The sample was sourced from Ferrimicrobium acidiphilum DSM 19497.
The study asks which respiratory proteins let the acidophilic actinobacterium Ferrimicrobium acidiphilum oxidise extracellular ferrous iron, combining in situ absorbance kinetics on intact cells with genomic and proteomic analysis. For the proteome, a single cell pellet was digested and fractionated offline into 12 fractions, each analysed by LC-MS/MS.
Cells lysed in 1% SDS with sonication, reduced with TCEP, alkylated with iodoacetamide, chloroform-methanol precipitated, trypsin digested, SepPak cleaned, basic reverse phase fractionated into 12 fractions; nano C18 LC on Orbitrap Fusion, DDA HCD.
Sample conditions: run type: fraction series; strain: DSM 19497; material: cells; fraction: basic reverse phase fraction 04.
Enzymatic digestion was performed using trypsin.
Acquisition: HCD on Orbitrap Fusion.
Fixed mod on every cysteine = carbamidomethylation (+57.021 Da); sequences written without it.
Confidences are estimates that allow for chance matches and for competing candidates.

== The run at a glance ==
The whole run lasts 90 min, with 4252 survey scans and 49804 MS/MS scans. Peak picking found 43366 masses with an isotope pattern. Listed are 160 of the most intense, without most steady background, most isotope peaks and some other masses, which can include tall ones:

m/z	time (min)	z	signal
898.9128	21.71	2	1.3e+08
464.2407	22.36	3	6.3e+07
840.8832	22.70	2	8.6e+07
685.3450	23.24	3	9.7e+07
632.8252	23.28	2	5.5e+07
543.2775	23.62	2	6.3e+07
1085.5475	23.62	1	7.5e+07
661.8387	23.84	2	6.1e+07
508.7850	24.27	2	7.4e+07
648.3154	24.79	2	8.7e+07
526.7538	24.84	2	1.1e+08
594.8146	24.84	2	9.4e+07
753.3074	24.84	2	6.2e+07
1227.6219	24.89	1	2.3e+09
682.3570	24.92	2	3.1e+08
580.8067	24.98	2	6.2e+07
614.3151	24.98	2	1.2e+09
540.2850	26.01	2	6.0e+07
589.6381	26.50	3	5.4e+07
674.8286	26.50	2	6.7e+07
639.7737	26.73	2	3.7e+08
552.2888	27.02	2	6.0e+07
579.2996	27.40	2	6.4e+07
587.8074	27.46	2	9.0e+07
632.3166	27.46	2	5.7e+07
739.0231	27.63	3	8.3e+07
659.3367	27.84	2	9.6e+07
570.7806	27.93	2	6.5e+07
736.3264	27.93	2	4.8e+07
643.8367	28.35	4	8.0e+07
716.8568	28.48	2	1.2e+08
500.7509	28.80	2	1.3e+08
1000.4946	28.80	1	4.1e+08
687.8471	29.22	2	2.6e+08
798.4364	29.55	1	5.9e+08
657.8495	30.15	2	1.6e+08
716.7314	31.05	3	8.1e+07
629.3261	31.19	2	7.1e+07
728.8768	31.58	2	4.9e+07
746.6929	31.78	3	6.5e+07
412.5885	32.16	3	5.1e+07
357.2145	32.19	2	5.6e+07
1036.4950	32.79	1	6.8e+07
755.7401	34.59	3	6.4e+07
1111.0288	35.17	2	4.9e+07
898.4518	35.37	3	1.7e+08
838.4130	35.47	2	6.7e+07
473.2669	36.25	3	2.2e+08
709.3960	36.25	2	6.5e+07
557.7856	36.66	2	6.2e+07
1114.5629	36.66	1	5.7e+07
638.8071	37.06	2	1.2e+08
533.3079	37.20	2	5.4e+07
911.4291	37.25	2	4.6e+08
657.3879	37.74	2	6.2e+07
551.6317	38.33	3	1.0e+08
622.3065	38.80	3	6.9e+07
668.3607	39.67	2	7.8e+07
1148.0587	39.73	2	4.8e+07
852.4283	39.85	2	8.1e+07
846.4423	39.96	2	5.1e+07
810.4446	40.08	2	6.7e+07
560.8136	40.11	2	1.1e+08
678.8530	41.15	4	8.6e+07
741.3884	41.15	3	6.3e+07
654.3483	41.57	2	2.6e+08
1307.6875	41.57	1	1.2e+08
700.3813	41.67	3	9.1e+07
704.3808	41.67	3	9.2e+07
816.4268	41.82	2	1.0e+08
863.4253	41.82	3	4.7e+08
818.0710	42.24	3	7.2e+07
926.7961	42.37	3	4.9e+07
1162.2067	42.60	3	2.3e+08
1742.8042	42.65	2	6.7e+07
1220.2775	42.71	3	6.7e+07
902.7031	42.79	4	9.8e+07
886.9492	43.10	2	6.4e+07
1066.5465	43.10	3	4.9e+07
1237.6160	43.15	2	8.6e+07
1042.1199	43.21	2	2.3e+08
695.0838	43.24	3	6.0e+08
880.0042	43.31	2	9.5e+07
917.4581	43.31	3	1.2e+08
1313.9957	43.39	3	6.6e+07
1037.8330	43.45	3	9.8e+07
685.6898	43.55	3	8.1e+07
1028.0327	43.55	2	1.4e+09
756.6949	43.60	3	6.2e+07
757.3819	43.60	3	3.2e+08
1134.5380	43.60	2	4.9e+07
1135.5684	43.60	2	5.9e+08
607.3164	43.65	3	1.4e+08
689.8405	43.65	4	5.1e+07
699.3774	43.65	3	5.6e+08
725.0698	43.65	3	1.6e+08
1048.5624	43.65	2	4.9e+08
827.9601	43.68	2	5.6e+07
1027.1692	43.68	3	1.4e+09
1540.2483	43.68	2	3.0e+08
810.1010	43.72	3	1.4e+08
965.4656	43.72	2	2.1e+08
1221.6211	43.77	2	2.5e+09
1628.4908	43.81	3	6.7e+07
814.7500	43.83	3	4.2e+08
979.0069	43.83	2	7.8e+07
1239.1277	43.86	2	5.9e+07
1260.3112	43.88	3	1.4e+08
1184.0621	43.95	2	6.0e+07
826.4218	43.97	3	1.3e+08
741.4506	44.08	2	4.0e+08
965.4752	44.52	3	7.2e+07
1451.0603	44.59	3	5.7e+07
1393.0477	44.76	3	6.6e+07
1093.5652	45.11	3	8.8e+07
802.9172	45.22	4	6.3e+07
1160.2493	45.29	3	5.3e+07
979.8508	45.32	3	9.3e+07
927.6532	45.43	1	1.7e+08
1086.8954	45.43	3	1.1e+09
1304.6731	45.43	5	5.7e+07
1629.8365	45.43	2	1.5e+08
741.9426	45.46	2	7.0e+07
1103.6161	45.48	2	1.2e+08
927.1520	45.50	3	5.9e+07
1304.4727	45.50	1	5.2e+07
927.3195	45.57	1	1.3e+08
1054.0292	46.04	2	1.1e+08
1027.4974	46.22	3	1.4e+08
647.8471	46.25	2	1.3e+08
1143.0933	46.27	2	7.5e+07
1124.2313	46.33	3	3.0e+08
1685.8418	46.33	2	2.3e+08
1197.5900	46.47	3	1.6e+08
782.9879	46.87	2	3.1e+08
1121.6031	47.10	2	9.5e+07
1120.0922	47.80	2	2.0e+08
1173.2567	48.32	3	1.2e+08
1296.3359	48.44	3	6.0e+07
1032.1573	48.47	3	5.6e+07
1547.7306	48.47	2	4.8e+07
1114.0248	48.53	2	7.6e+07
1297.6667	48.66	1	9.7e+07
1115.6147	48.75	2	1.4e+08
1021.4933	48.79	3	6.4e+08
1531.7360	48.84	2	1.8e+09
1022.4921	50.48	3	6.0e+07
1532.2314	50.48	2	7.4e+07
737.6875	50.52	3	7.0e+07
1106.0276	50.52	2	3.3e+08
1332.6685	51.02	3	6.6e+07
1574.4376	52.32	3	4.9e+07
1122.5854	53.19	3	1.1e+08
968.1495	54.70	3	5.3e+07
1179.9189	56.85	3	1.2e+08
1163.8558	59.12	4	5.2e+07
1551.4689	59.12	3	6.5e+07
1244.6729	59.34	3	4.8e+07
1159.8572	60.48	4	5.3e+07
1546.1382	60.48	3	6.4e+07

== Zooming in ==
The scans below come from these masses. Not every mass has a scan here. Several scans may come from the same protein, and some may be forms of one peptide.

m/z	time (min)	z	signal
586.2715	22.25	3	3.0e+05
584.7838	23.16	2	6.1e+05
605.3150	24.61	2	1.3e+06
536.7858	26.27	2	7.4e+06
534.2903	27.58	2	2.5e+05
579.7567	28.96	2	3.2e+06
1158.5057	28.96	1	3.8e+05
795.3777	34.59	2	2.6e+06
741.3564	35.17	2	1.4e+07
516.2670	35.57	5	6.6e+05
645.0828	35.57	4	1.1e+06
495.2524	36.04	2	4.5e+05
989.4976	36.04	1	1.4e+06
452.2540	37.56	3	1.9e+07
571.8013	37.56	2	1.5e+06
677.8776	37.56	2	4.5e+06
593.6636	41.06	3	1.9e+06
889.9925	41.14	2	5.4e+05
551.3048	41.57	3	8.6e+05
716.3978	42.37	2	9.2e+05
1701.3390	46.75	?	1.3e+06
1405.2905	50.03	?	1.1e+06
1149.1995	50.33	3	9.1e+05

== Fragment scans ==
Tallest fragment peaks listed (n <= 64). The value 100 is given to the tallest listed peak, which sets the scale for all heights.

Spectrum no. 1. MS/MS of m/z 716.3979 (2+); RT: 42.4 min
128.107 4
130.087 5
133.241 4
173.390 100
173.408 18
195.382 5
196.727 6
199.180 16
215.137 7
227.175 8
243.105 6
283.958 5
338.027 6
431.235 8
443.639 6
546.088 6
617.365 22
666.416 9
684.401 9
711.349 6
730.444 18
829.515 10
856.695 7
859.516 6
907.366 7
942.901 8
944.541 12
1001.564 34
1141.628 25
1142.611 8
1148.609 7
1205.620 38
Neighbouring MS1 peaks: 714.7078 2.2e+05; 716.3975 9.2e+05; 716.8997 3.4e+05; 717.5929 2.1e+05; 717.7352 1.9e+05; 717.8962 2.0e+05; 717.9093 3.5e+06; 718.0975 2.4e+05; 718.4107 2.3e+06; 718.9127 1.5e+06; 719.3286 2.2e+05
Best candidate: ILGM[Oxidation]GDVLSLIER
Assignment confidence: very high
Source protein: Signal recognition particle protein (ffh, A0A0D8FVN2)
Matched peaks: 1205.620 is y11; 1001.564 is y9; 1141.628 is y11-CH4SO; 617.365 is y5; 730.444 is y6; 199.180 is a2; 944.541 is y8; 829.515 is y7; 684.401 is parent-CH4SO(2+); 227.175 is b2; 431.235 is b4; 1148.609 is y10

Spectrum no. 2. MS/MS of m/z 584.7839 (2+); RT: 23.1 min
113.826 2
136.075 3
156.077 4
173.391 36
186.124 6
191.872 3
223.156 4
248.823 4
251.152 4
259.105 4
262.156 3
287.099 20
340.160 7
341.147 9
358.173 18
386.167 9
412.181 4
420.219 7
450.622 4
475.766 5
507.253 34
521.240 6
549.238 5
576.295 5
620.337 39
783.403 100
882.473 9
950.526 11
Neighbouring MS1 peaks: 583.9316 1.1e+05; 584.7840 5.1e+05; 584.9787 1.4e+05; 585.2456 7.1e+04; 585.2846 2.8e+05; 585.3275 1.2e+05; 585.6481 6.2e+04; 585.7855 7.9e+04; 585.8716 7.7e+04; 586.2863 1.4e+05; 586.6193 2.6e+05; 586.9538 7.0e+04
Best candidate: GDNVYISASSR
Assignment confidence: very high
Source protein: Prolyl tripeptidyl peptidase (ptpA2, A0A0D8FVB9)
Matched peaks: 783.403 is y7; 620.337 is y6; 507.253 is y5; 287.099 is b3; 358.173 is a4; 386.167 is b4; 882.473 is y8; 420.219 is y4; 521.240 is a5; 549.238 is b5; 259.105 is a3; 262.156 is y2; 136.075 is Y immonium

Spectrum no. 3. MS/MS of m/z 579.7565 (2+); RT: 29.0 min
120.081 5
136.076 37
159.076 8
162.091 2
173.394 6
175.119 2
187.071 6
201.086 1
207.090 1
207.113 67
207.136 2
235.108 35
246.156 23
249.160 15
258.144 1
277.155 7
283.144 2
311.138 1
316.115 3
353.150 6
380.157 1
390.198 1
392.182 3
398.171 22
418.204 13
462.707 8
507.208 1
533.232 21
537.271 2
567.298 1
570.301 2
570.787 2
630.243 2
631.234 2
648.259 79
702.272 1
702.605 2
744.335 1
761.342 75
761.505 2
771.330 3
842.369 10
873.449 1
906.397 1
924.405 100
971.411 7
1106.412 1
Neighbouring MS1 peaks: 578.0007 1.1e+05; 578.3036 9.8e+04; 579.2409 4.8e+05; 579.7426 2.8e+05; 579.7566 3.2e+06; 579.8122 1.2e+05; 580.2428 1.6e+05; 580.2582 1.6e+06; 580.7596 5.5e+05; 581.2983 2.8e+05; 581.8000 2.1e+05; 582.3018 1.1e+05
Best candidate: SFYLDDGDAR
Assignment confidence: very high
Source protein: Benzoyl-CoA-dihydrodiol lyase (boxC, A0A0D8FXP5)
Matched peaks: 924.405 is y8; 648.259 is y6; 761.342 is y7; 207.113 is a2; 136.076 is Y immonium; 235.108 is b2; 246.156 is y2; 398.171 is b3; 533.232 is y5; 249.160 is internal-YL-CO; 418.204 is y4; 462.707 is y8(2+); 159.076 is internal-DA-CO; 277.155 is internal-YL; 187.071 is internal-DA; 120.081 is F immonium; 392.182 is internal-YLD; 283.144 is internal-FY-CO; 175.119 is y1; 630.243 is y6-H2O; 631.234 is y6-NH3; 906.397 is y8-H2O; 507.208 is internal-YLDD; 380.157 is b3-H2O; 311.138 is internal-FY

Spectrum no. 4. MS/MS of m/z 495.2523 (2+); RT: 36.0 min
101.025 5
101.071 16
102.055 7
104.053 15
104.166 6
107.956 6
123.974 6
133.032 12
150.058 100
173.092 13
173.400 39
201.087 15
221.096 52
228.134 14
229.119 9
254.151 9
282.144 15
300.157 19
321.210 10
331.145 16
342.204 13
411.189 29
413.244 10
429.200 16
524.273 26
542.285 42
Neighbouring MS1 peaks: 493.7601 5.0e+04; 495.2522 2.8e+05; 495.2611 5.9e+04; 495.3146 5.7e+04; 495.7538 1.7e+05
Best candidate: EAVELVQAM
Assignment confidence: very high
Source protein: Large ribosomal subunit protein uL1 (rplA, A0A0D8FYQ8)
Matched peaks: 150.058 is y1; 221.096 is y2; 542.285 is b5; 411.189 is b4-H2O; 524.273 is b5-H2O; 300.157 is b3; 429.200 is b4; 101.071 is Q immonium; 331.145 is y3-H2O; 104.053 is M immonium; 201.087 is b2; 282.144 is b3-H2O; 228.134 is internal-VQ; 342.204 is internal-VEL; 173.092 is a2; 413.244 is internal-AVEL; 229.119 is internal-VE; 102.055 is a1

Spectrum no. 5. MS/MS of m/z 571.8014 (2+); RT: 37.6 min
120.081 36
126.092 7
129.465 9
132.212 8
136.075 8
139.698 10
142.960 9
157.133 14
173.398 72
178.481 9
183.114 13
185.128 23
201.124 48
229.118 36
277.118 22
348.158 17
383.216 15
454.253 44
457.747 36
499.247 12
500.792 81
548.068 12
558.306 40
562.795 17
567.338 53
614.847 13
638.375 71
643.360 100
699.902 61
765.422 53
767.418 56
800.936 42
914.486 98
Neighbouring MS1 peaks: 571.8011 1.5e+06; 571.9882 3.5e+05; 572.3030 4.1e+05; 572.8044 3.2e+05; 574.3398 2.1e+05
Best candidate: EVFEALAHAR
Assignment confidence: very high
Source protein: Putative formate dehydrogenase (FEAC_13830, A0A0D8FUU6)
Matched peaks: 914.486 is y8; 638.375 is y6; 767.418 is y7; 567.338 is y5; 201.124 is a2; 454.253 is y4; 229.118 is b2; 457.747 is y8(2+); 120.081 is F immonium; 185.128 is internal-AL; 277.118 is internal-FE; 348.158 is internal-FEA; 562.795 is parent-H2O(2+); 383.216 is y3; 157.133 is internal-AL-CO

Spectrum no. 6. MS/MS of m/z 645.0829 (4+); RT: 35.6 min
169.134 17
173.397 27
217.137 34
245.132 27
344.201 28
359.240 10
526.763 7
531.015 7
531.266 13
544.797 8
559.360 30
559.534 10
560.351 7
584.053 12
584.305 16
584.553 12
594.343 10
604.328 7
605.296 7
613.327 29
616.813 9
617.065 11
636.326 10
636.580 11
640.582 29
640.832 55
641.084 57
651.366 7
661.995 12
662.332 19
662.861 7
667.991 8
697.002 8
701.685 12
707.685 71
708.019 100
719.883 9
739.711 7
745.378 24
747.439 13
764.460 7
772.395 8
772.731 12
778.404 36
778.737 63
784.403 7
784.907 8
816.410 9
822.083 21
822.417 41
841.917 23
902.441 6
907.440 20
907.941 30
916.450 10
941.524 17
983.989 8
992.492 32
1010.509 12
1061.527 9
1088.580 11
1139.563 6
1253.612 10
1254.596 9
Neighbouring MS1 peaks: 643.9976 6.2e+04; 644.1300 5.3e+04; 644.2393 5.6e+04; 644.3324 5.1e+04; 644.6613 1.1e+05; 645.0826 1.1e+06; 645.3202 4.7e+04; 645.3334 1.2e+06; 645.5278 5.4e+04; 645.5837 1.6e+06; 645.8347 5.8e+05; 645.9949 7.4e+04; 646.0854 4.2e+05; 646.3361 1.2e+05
Best candidate: LMVIHGLMDENVHFGHTSSLIAR
Assignment confidence: very high
Source protein: Prolyl tripeptidyl peptidase (ptpA2, A0A0D8FVB9)
Matched peaks: 708.019 is y19(3+)+i; 707.685 is y19(3+); 778.737 is y21(3+)+i; 641.084 is parent-NH3(4+)+i; 640.832 is parent-NH3(4+); 822.417 is y22(3+)+i; 778.404 is y21(3+); 217.137 is a2; 992.492 is y18(2+); 907.941 is y16(2+)+i; 559.360 is y5; 640.582 is parent-H2O(4+); 613.327 is y11(2+); 344.201 is b3; 245.132 is b2; 745.378 is b13(2+); 841.917 is y15(2+); 822.083 is y22(3+); 907.440 is y16(2+); 662.332 is y18(3+)+i; 941.524 is y9; 584.305 is y21(4+)+i; 747.439 is y7; 584.553 is y21(4+)+2i; 584.053 is y21(4+); 1010.509 is b9; 661.995 is y18(3+); 617.065 is y22(4+)+i; 1088.580 is y10; 359.240 is y3; 1253.612 is b11; 594.343 is b5; 616.813 is y22(4+); 719.883 is y13(2+); 983.989 is y18-NH3(2+); 544.797 is y10(2+); 784.907 is y14(2+)+i; 662.861 is y12(2+); 784.403 is y14(2+); 604.328 is y11-H2O(2+); 651.366 is b6; 605.296 is y16(3+); 764.460 is b7; 1139.563 is b10

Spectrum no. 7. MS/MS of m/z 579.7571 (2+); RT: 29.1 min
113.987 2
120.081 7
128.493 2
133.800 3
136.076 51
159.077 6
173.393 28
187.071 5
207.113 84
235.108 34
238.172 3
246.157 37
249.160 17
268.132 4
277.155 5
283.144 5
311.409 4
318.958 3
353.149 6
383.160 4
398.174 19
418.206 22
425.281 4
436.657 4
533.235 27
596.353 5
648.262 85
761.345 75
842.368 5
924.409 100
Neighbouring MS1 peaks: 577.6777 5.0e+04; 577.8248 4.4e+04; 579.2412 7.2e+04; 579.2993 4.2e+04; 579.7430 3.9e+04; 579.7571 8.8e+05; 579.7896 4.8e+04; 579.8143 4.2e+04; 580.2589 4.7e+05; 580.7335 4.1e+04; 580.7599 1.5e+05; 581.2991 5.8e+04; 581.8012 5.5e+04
Same precursor as scan 3 and at about the same time. Shared peaks include that scan's b2, b3, y2, y4, y5, y6, y7 and y8.
Best candidate: SFYLDDGDAR
Assignment confidence: very high
Source protein: Benzoyl-CoA-dihydrodiol lyase (boxC, A0A0D8FXP5)
Matched peaks: 924.409 is y8; 648.262 is y6; 207.113 is a2; 761.345 is y7; 136.076 is Y immonium; 246.157 is y2; 235.108 is b2; 533.235 is y5; 418.206 is y4; 398.174 is b3; 249.160 is internal-YL-CO; 120.081 is F immonium; 159.077 is internal-DA-CO; 187.071 is internal-DA; 277.155 is internal-YL

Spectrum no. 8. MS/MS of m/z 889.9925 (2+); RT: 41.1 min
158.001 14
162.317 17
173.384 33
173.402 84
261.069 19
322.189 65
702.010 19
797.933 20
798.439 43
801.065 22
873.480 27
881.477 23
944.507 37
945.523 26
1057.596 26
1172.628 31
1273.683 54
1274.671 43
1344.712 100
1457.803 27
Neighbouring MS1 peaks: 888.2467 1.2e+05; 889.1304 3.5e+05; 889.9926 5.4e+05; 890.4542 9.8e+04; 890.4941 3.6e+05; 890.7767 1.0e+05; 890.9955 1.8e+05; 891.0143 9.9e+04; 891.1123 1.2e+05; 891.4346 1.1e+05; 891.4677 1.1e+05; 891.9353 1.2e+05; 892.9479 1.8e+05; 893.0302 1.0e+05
Best candidate: LAHLATDIATLAEGLGGR
Assignment confidence: high
Source protein: N-carbamoyl-L-amino acid hydrolase (amaB, A0A0D8FXD8)
Matched peaks: 1344.712 is y14; 322.189 is b3; 1273.683 is y13; 944.507 is y10; 1172.628 is y12; 873.480 is y9; 1457.803 is y15; 1057.596 is y11; 881.477 is parent-NH3(2+); 797.933 is y16(2+)

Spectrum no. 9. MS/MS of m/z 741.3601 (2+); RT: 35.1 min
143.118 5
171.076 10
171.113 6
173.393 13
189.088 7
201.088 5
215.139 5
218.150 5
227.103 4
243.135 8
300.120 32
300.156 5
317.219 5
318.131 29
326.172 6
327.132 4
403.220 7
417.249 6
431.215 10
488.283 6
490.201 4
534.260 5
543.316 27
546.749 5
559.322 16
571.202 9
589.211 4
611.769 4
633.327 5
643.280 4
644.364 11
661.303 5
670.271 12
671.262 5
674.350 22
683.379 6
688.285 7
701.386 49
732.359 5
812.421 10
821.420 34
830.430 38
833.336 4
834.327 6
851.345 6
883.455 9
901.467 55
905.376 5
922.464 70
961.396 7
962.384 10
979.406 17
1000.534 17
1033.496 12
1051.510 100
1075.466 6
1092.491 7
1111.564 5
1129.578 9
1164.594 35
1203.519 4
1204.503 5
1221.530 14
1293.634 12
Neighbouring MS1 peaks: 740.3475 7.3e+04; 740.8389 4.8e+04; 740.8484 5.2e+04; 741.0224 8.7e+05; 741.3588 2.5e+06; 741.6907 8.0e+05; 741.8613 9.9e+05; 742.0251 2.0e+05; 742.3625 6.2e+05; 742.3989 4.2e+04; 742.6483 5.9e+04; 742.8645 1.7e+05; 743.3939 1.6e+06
Best candidate: STEIETFDAALQ[Deamidated]R
Assignment confidence: very high
Source protein: Peptide deformylase (def, A0A0D8FST1)
Matched peaks: 1051.510 is y9; 922.464 is y8; 1164.594 is y10; 821.420 is y7; 300.120 is b3-H2O; 318.131 is b3; 674.350 is y6; 559.322 is y5; 1293.634 is y11; 1033.496 is y9-H2O; 171.076 is b2-H2O; 431.215 is b4; 243.135 is internal-EI; 189.088 is b2; 403.220 is a4; 488.283 is y4; 417.249 is y3; 661.303 is b6; 732.359 is parent-H2O(2+); 215.139 is internal-EI-CO

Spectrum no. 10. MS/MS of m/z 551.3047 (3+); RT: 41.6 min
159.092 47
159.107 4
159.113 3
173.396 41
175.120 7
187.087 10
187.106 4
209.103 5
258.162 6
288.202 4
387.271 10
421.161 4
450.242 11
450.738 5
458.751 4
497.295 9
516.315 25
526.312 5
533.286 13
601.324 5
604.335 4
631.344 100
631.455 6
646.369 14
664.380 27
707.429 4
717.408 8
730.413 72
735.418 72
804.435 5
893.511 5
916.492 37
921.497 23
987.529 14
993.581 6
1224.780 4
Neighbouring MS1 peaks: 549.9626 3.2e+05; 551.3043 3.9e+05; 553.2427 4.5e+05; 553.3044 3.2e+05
Best candidate: AHLGATLAWVDEVIR selected as M+1
Assignment confidence: very high
Source protein: HTH-type transcriptional regulator McbR (mcbR3, A0A0D8FU66)
Matched peaks: 631.344 is y5; 730.413 is y6; 735.418 is b8; 159.092 is W immonium; 916.492 is y7; 664.380 is b7; 516.315 is y4; 921.497 is b9; 646.369 is b7-H2O; 987.529 is y8; 533.286 is b6-H2O; 450.242 is b5; 387.271 is y3; 717.408 is b8-H2O; 175.120 is y1; 209.103 is b2; 288.202 is y2; 458.751 is y7(2+)

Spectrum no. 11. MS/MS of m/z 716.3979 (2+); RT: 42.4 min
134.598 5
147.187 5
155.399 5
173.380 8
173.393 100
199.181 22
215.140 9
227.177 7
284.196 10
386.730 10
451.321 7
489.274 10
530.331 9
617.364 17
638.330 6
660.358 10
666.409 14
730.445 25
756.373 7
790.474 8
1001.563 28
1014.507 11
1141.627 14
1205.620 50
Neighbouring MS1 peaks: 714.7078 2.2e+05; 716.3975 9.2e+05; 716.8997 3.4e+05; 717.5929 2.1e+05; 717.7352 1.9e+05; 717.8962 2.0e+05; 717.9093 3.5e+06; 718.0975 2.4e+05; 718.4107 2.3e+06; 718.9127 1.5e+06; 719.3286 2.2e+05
The same precursor as scan 1 and at about the same time. Recurring here: scan 1's b2, y5, y6, y9 and y11.
Best candidate: ILGM[Oxidation]GDVLSLIER
Assignment confidence: very high
Source protein: Signal recognition particle protein (ffh, A0A0D8FVN2)
Matched peaks: 1205.620 is y11; 1001.563 is y9; 730.445 is y6; 199.181 is a2; 617.364 is y5; 1141.627 is y11-CH4SO; 284.196 is b3; 530.331 is y4; 227.177 is b2

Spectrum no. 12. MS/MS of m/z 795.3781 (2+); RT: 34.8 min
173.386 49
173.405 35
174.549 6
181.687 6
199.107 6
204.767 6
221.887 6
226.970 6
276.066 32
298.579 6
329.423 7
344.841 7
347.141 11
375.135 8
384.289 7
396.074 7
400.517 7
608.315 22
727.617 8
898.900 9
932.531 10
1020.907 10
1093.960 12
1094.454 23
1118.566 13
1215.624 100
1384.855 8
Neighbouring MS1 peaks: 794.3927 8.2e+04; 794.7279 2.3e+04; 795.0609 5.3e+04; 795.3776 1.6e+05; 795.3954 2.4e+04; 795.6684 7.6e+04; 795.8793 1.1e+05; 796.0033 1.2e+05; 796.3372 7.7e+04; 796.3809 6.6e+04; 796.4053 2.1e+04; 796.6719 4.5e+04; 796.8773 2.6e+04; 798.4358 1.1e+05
Best candidate: CDVPGEELLTTAER
Assignment confidence: low
Source protein: ADP-ribose pyrophosphatase (nudF, A0A0D8FYW4), if the peptide is right
Matched peaks: 1215.624 is y11; 276.066 is b2; 608.315 is y11(2+); 1118.566 is y10; 347.141 is a3; 375.135 is b3

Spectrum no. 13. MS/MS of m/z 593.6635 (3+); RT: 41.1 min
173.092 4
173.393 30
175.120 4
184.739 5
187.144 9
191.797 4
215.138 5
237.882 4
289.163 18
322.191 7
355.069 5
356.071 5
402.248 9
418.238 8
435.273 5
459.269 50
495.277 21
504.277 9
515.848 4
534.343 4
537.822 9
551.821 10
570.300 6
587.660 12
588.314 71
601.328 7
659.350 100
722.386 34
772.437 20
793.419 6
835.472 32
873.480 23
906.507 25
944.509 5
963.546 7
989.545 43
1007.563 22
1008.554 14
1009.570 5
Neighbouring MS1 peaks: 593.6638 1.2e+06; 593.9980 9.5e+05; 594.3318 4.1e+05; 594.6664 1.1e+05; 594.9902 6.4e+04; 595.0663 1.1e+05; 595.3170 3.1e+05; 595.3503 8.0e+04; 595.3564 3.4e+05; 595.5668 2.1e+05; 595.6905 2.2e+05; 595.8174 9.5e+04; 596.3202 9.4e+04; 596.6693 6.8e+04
Best candidate: LAHLATDIATLAEGLGGR
Assignment confidence: very high
Source protein: N-carbamoyl-L-amino acid hydrolase (amaB, A0A0D8FXD8)
Matched peaks: 659.350 is y7; 588.314 is y6; 459.269 is y5; 989.545 is b10-H2O; 722.386 is b7; 835.472 is b8; 906.507 is b9; 873.480 is y9; 1007.563 is b10; 495.277 is b10-H2O(2+); 772.437 is y8; 289.163 is y3; 587.660 is parent-H2O(3+); 551.821 is b11-H2O(2+); 402.248 is y4; 504.277 is b10(2+); 187.144 is internal-TL-CO; 418.238 is b8(2+); 322.191 is b3; 570.300 is y6-H2O; 215.138 is internal-TL; 435.273 is b4; 175.120 is y1; 173.092 is internal-AT

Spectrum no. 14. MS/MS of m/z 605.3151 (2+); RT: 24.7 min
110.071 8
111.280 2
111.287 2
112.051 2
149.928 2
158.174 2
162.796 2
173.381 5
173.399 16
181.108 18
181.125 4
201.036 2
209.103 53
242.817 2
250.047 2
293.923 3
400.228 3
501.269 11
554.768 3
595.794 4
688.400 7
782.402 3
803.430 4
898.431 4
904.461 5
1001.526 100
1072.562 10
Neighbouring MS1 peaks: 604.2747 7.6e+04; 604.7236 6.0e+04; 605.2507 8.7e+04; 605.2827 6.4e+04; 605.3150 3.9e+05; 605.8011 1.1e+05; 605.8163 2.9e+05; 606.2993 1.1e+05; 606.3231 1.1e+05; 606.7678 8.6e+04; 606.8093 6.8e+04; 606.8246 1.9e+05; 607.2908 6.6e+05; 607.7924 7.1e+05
Best candidate: HAPTDQ[Deamidated]ASLLR
Assignment confidence: high
Source protein: Prolyl tripeptidyl peptidase (ptpA2, A0A0D8FVB9)
Matched peaks: 1001.526 is y9; 209.103 is b2; 181.108 is a2; 501.269 is y9(2+); 1072.562 is y10; 110.071 is H immonium; 688.400 is y6; 904.461 is y8; 803.430 is y7

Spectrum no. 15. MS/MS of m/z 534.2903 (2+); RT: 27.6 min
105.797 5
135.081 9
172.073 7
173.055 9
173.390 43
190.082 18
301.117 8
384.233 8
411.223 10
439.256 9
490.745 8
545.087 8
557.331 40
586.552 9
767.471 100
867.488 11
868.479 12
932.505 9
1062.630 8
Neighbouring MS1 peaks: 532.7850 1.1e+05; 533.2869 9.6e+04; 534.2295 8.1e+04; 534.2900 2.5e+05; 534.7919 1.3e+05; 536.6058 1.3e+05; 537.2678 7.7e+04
Best candidate: DGQPLPEALK
Assignment confidence: high
Source protein: DNA polymerase III PolC-type (polC2, A0A0D8FRE2)
Matched peaks: 767.471 is y7; 557.331 is y5; 411.223 is internal-LPEA; 439.256 is y8-H2O(2+); 173.055 is b2; 384.233 is y7(2+); 301.117 is b3

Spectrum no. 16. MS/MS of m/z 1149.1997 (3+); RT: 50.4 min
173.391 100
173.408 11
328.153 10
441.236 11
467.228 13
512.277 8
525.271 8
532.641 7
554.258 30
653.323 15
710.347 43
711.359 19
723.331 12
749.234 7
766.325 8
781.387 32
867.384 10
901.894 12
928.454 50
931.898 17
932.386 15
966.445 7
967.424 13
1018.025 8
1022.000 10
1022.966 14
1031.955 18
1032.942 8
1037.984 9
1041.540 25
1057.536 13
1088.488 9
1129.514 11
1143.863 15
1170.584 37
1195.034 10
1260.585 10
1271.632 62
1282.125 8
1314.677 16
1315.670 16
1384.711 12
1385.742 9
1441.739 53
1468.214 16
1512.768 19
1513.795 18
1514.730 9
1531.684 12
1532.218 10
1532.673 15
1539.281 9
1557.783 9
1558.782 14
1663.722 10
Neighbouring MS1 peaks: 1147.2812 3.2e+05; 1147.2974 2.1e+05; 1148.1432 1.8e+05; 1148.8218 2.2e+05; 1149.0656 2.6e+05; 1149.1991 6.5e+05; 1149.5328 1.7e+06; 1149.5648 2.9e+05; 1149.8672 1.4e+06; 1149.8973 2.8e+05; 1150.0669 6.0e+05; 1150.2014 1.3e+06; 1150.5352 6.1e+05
Best candidate: AMGASWNYSHPSEIMAEAAGLTEIFAGVSYER
Assignment confidence: very high
Source protein: Putative formate dehydrogenase (FEAC_13830, A0A0D8FUU6)
Matched peaks: 1271.632 is y11; 1441.739 is y13; 928.454 is y8; 710.347 is y6; 1170.584 is y10; 781.387 is y7; 554.258 is y4; 1041.540 is y9; 1512.768 is y14; 931.898 is b17(2+); 653.323 is y5; 467.228 is y3; 967.424 is b18(2+); 1531.684 is b14; 1384.711 is y12; 1129.514 is b22-H2O(2+); 867.384 is b16(2+); 1514.730 is y27(2+); 766.325 is b14(2+)

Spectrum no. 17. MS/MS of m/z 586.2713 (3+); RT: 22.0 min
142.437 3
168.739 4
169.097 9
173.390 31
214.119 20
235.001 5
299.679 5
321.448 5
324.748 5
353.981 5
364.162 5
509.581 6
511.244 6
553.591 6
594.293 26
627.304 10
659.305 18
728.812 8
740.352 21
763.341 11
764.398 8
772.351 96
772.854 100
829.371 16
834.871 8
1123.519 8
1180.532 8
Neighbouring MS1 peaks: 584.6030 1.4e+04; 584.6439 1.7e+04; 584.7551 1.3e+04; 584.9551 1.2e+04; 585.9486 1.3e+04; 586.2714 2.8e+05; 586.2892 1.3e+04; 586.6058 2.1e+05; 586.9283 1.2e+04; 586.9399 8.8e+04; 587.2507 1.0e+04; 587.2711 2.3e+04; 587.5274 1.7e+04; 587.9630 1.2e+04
Best candidate: VNPEHGPM[Oxidation]N[Deamidated]GISTCVK
Assignment confidence: moderate
Source protein: Putative formate dehydrogenase (FEAC_13830, A0A0D8FUU6), if the peptide is right
Matched peaks: 772.854 is y14(2+)+i; 772.351 is y14(2+); 594.293 is y5; 740.352 is y14-CH4SO(2+); 214.119 is b2; 659.305 is y12(2+); 829.371 is y15(2+); 763.341 is y14-H2O(2+); 627.304 is y12-CH4SO(2+); 1123.519 is y10; 1180.532 is y11; 764.398 is y7; 364.162 is internal-PEH

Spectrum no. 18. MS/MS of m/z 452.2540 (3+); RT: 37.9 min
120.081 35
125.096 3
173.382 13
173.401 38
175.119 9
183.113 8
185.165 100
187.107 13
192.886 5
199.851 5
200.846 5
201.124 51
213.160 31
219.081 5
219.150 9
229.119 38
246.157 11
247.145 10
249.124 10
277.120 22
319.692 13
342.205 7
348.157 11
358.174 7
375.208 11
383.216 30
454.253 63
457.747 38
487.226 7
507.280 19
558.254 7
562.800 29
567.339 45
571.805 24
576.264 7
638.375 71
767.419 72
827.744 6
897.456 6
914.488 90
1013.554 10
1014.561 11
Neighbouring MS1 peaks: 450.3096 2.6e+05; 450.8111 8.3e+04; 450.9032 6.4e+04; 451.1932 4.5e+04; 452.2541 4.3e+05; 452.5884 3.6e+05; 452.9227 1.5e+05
Relative to scan 5, this peptide measures about 212.15 Da heavier. The two peak together, so the shorter may have broken off the longer in the ion source. Shared peaks include scan 5's y3, y4, y5, y6, y7, y8 and y8(2+).
Best candidate: LVEVFEALAHAR
Assignment confidence: very high
Source protein: Putative formate dehydrogenase (FEAC_13830, A0A0D8FUU6)
Matched peaks: 185.165 is a2; 914.488 is y8; 767.419 is y7; 638.375 is y6; 454.253 is y4; 201.124 is internal-VE-CO; 567.339 is y5; 229.119 is internal-VE; 457.747 is y8(2+); 120.081 is F immonium; 213.160 is b2; 383.216 is y3; 562.800 is y10-H2O(2+); 571.805 is y10(2+); 277.120 is internal-FE; 507.280 is y9(2+); 319.692 is y6(2+); 1014.561 is y9+i; 375.208 is y7-H2O(2+); 348.157 is internal-FEA; 246.157 is y2; 1013.554 is y9; 249.124 is internal-FE-CO; 247.145 is internal-VF; 175.119 is y1; 219.150 is internal-VF-CO; 342.205 is b3; 897.456 is y8-NH3

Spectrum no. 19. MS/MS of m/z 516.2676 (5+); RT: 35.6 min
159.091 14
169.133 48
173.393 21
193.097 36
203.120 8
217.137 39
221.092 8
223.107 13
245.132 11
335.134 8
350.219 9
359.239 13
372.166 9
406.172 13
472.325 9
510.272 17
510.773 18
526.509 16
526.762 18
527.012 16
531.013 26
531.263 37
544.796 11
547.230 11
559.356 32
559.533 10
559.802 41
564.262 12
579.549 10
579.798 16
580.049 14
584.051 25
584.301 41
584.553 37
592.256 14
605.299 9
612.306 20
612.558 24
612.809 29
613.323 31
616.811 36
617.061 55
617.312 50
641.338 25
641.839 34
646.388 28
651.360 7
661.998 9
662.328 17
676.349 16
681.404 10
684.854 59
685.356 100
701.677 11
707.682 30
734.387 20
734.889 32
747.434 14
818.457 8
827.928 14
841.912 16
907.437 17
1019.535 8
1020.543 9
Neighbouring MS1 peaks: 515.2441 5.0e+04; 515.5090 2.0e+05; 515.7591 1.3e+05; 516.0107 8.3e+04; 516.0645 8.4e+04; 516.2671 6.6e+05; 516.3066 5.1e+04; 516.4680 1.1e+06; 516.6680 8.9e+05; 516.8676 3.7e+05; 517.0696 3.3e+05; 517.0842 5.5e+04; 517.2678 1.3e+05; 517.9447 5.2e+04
The same neutral mass as scan 6, at another charge and at about the same time. Shared peaks include scan 6's y7, y10(2+), y11(2+), y15(2+), y16(2+), y16(3+), y18(3+) and y19(3+).
Best candidate: LMVIHGLMDENVHFGHTSSLIAR
Assignment confidence: very high
Source protein: Prolyl tripeptidyl peptidase (ptpA2, A0A0D8FVB9)
Matched peaks: 217.137 is a2; 559.356 is y5; 613.323 is y11(2+); 707.682 is y19(3+); 646.388 is y6; 662.328 is y18(3+)+i; 907.437 is y16(2+); 841.912 is y15(2+); 747.434 is y7; 359.239 is y3; 544.796 is y10(2+); 245.132 is b2; 472.325 is y4; 605.299 is y16(3+); 661.998 is y18(3+); 651.360 is b6
Apparently also in the isolation window: GYNAWVSYVNSHGGLLGHK/4 at m/z 515.51, with 221.092 is b2; 335.134 is b3; 406.172 is b4; 681.404 is y7; 818.457 is y8; 1019.535 is y10

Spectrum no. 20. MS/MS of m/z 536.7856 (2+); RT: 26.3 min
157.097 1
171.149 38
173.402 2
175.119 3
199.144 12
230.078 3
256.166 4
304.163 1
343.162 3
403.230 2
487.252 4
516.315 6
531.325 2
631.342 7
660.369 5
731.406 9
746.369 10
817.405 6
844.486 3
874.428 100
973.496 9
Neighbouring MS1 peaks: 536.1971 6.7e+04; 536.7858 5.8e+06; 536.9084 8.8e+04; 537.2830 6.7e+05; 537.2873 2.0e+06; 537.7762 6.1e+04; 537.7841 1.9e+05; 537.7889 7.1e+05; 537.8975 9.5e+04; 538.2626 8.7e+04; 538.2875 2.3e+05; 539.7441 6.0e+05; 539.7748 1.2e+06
Best candidate: VVGADDLVER
Assignment confidence: very high
Source protein: Large ribosomal subunit protein uL1 (rplA, A0A0D8FYQ8)
Matched peaks: 874.428 is y8; 171.149 is a2; 199.144 is b2; 746.369 is y6; 973.496 is y9; 631.342 is y5; 516.315 is y4; 817.405 is y7; 256.166 is b3; 487.252 is y9(2+); 343.162 is internal-VGAD; 175.119 is y1; 403.230 is y3; 304.163 is y2; 157.097 is internal-VG

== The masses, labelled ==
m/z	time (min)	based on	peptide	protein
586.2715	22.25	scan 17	VNPEHGPM[Oxidation]N[Deamidated]GISTCVK (uncertain)	Putative formate dehydrogenase (A0A0D8FUU6), if the peptide is right
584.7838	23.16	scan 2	GDNVYISASSR	ptpA2
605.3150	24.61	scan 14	HAPTDQ[Deamidated]ASLLR	ptpA2
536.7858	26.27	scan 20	VVGADDLVER	rplA
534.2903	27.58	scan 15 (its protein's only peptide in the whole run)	DGQPLPEALK	polC2 (rests on one peptide)
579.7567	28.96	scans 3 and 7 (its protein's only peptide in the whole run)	SFYLDDGDAR	boxC (rests on one peptide)
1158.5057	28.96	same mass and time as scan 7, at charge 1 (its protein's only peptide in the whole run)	SFYLDDGDAR	boxC (rests on one peptide)
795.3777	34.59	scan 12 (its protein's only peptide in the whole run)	CDVPGEELLTTAER (uncertain)	nudF, if the peptide is right (rests on one peptide)
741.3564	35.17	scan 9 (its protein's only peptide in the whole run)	STEIETFDAALQ[Deamidated]R	def (rests on one peptide)
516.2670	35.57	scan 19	LMVIHGLMDENVHFGHTSSLIAR	ptpA2
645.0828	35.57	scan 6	LMVIHGLMDENVHFGHTSSLIAR	ptpA2
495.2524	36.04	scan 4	EAVELVQAM	rplA
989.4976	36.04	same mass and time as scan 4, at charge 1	EAVELVQAM	rplA
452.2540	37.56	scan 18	LVEVFEALAHAR	Putative formate dehydrogenase (A0A0D8FUU6)
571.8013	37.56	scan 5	EVFEALAHAR	Putative formate dehydrogenase (A0A0D8FUU6)
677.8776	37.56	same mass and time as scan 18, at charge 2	LVEVFEALAHAR	Putative formate dehydrogenase (A0A0D8FUU6)
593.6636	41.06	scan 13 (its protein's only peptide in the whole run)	LAHLATDIATLAEGLGGR	amaB (rests on one peptide)
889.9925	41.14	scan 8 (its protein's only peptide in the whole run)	LAHLATDIATLAEGLGGR	amaB (rests on one peptide)
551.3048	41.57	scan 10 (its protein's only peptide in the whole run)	AHLGATLAWVDEVIR selected as M+1	mcbR3 (rests on one peptide)
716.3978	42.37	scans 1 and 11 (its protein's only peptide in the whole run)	ILGM[Oxidation]GDVLSLIER	ffh (rests on one peptide)
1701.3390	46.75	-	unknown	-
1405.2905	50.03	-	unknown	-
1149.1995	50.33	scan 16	AMGASWNYSHPSEIMAEAAGLTEIFAGVSYER	Putative formate dehydrogenase (A0A0D8FUU6)

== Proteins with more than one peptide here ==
- Scans 2, 6, 14 and 19: 3 peptides of Prolyl tripeptidyl peptidase (ptpA2, A0A0D8FVB9). These scans cover residues 399-409, 626-648 and 666-676 of its 697 residues.
- Scans 4 and 20: 2 peptides of Large ribosomal subunit protein uL1 (rplA, A0A0D8FYQ8). These scans cover residues 23-31 and 92-101 of its 240 residues.
- Scans 5, 16 and 18: 3 peptides of Putative formate dehydrogenase (FEAC_13830, A0A0D8FUU6). These scans cover residues 529-540 and 738-769 of its 995 residues. Scan 17 may belong here too.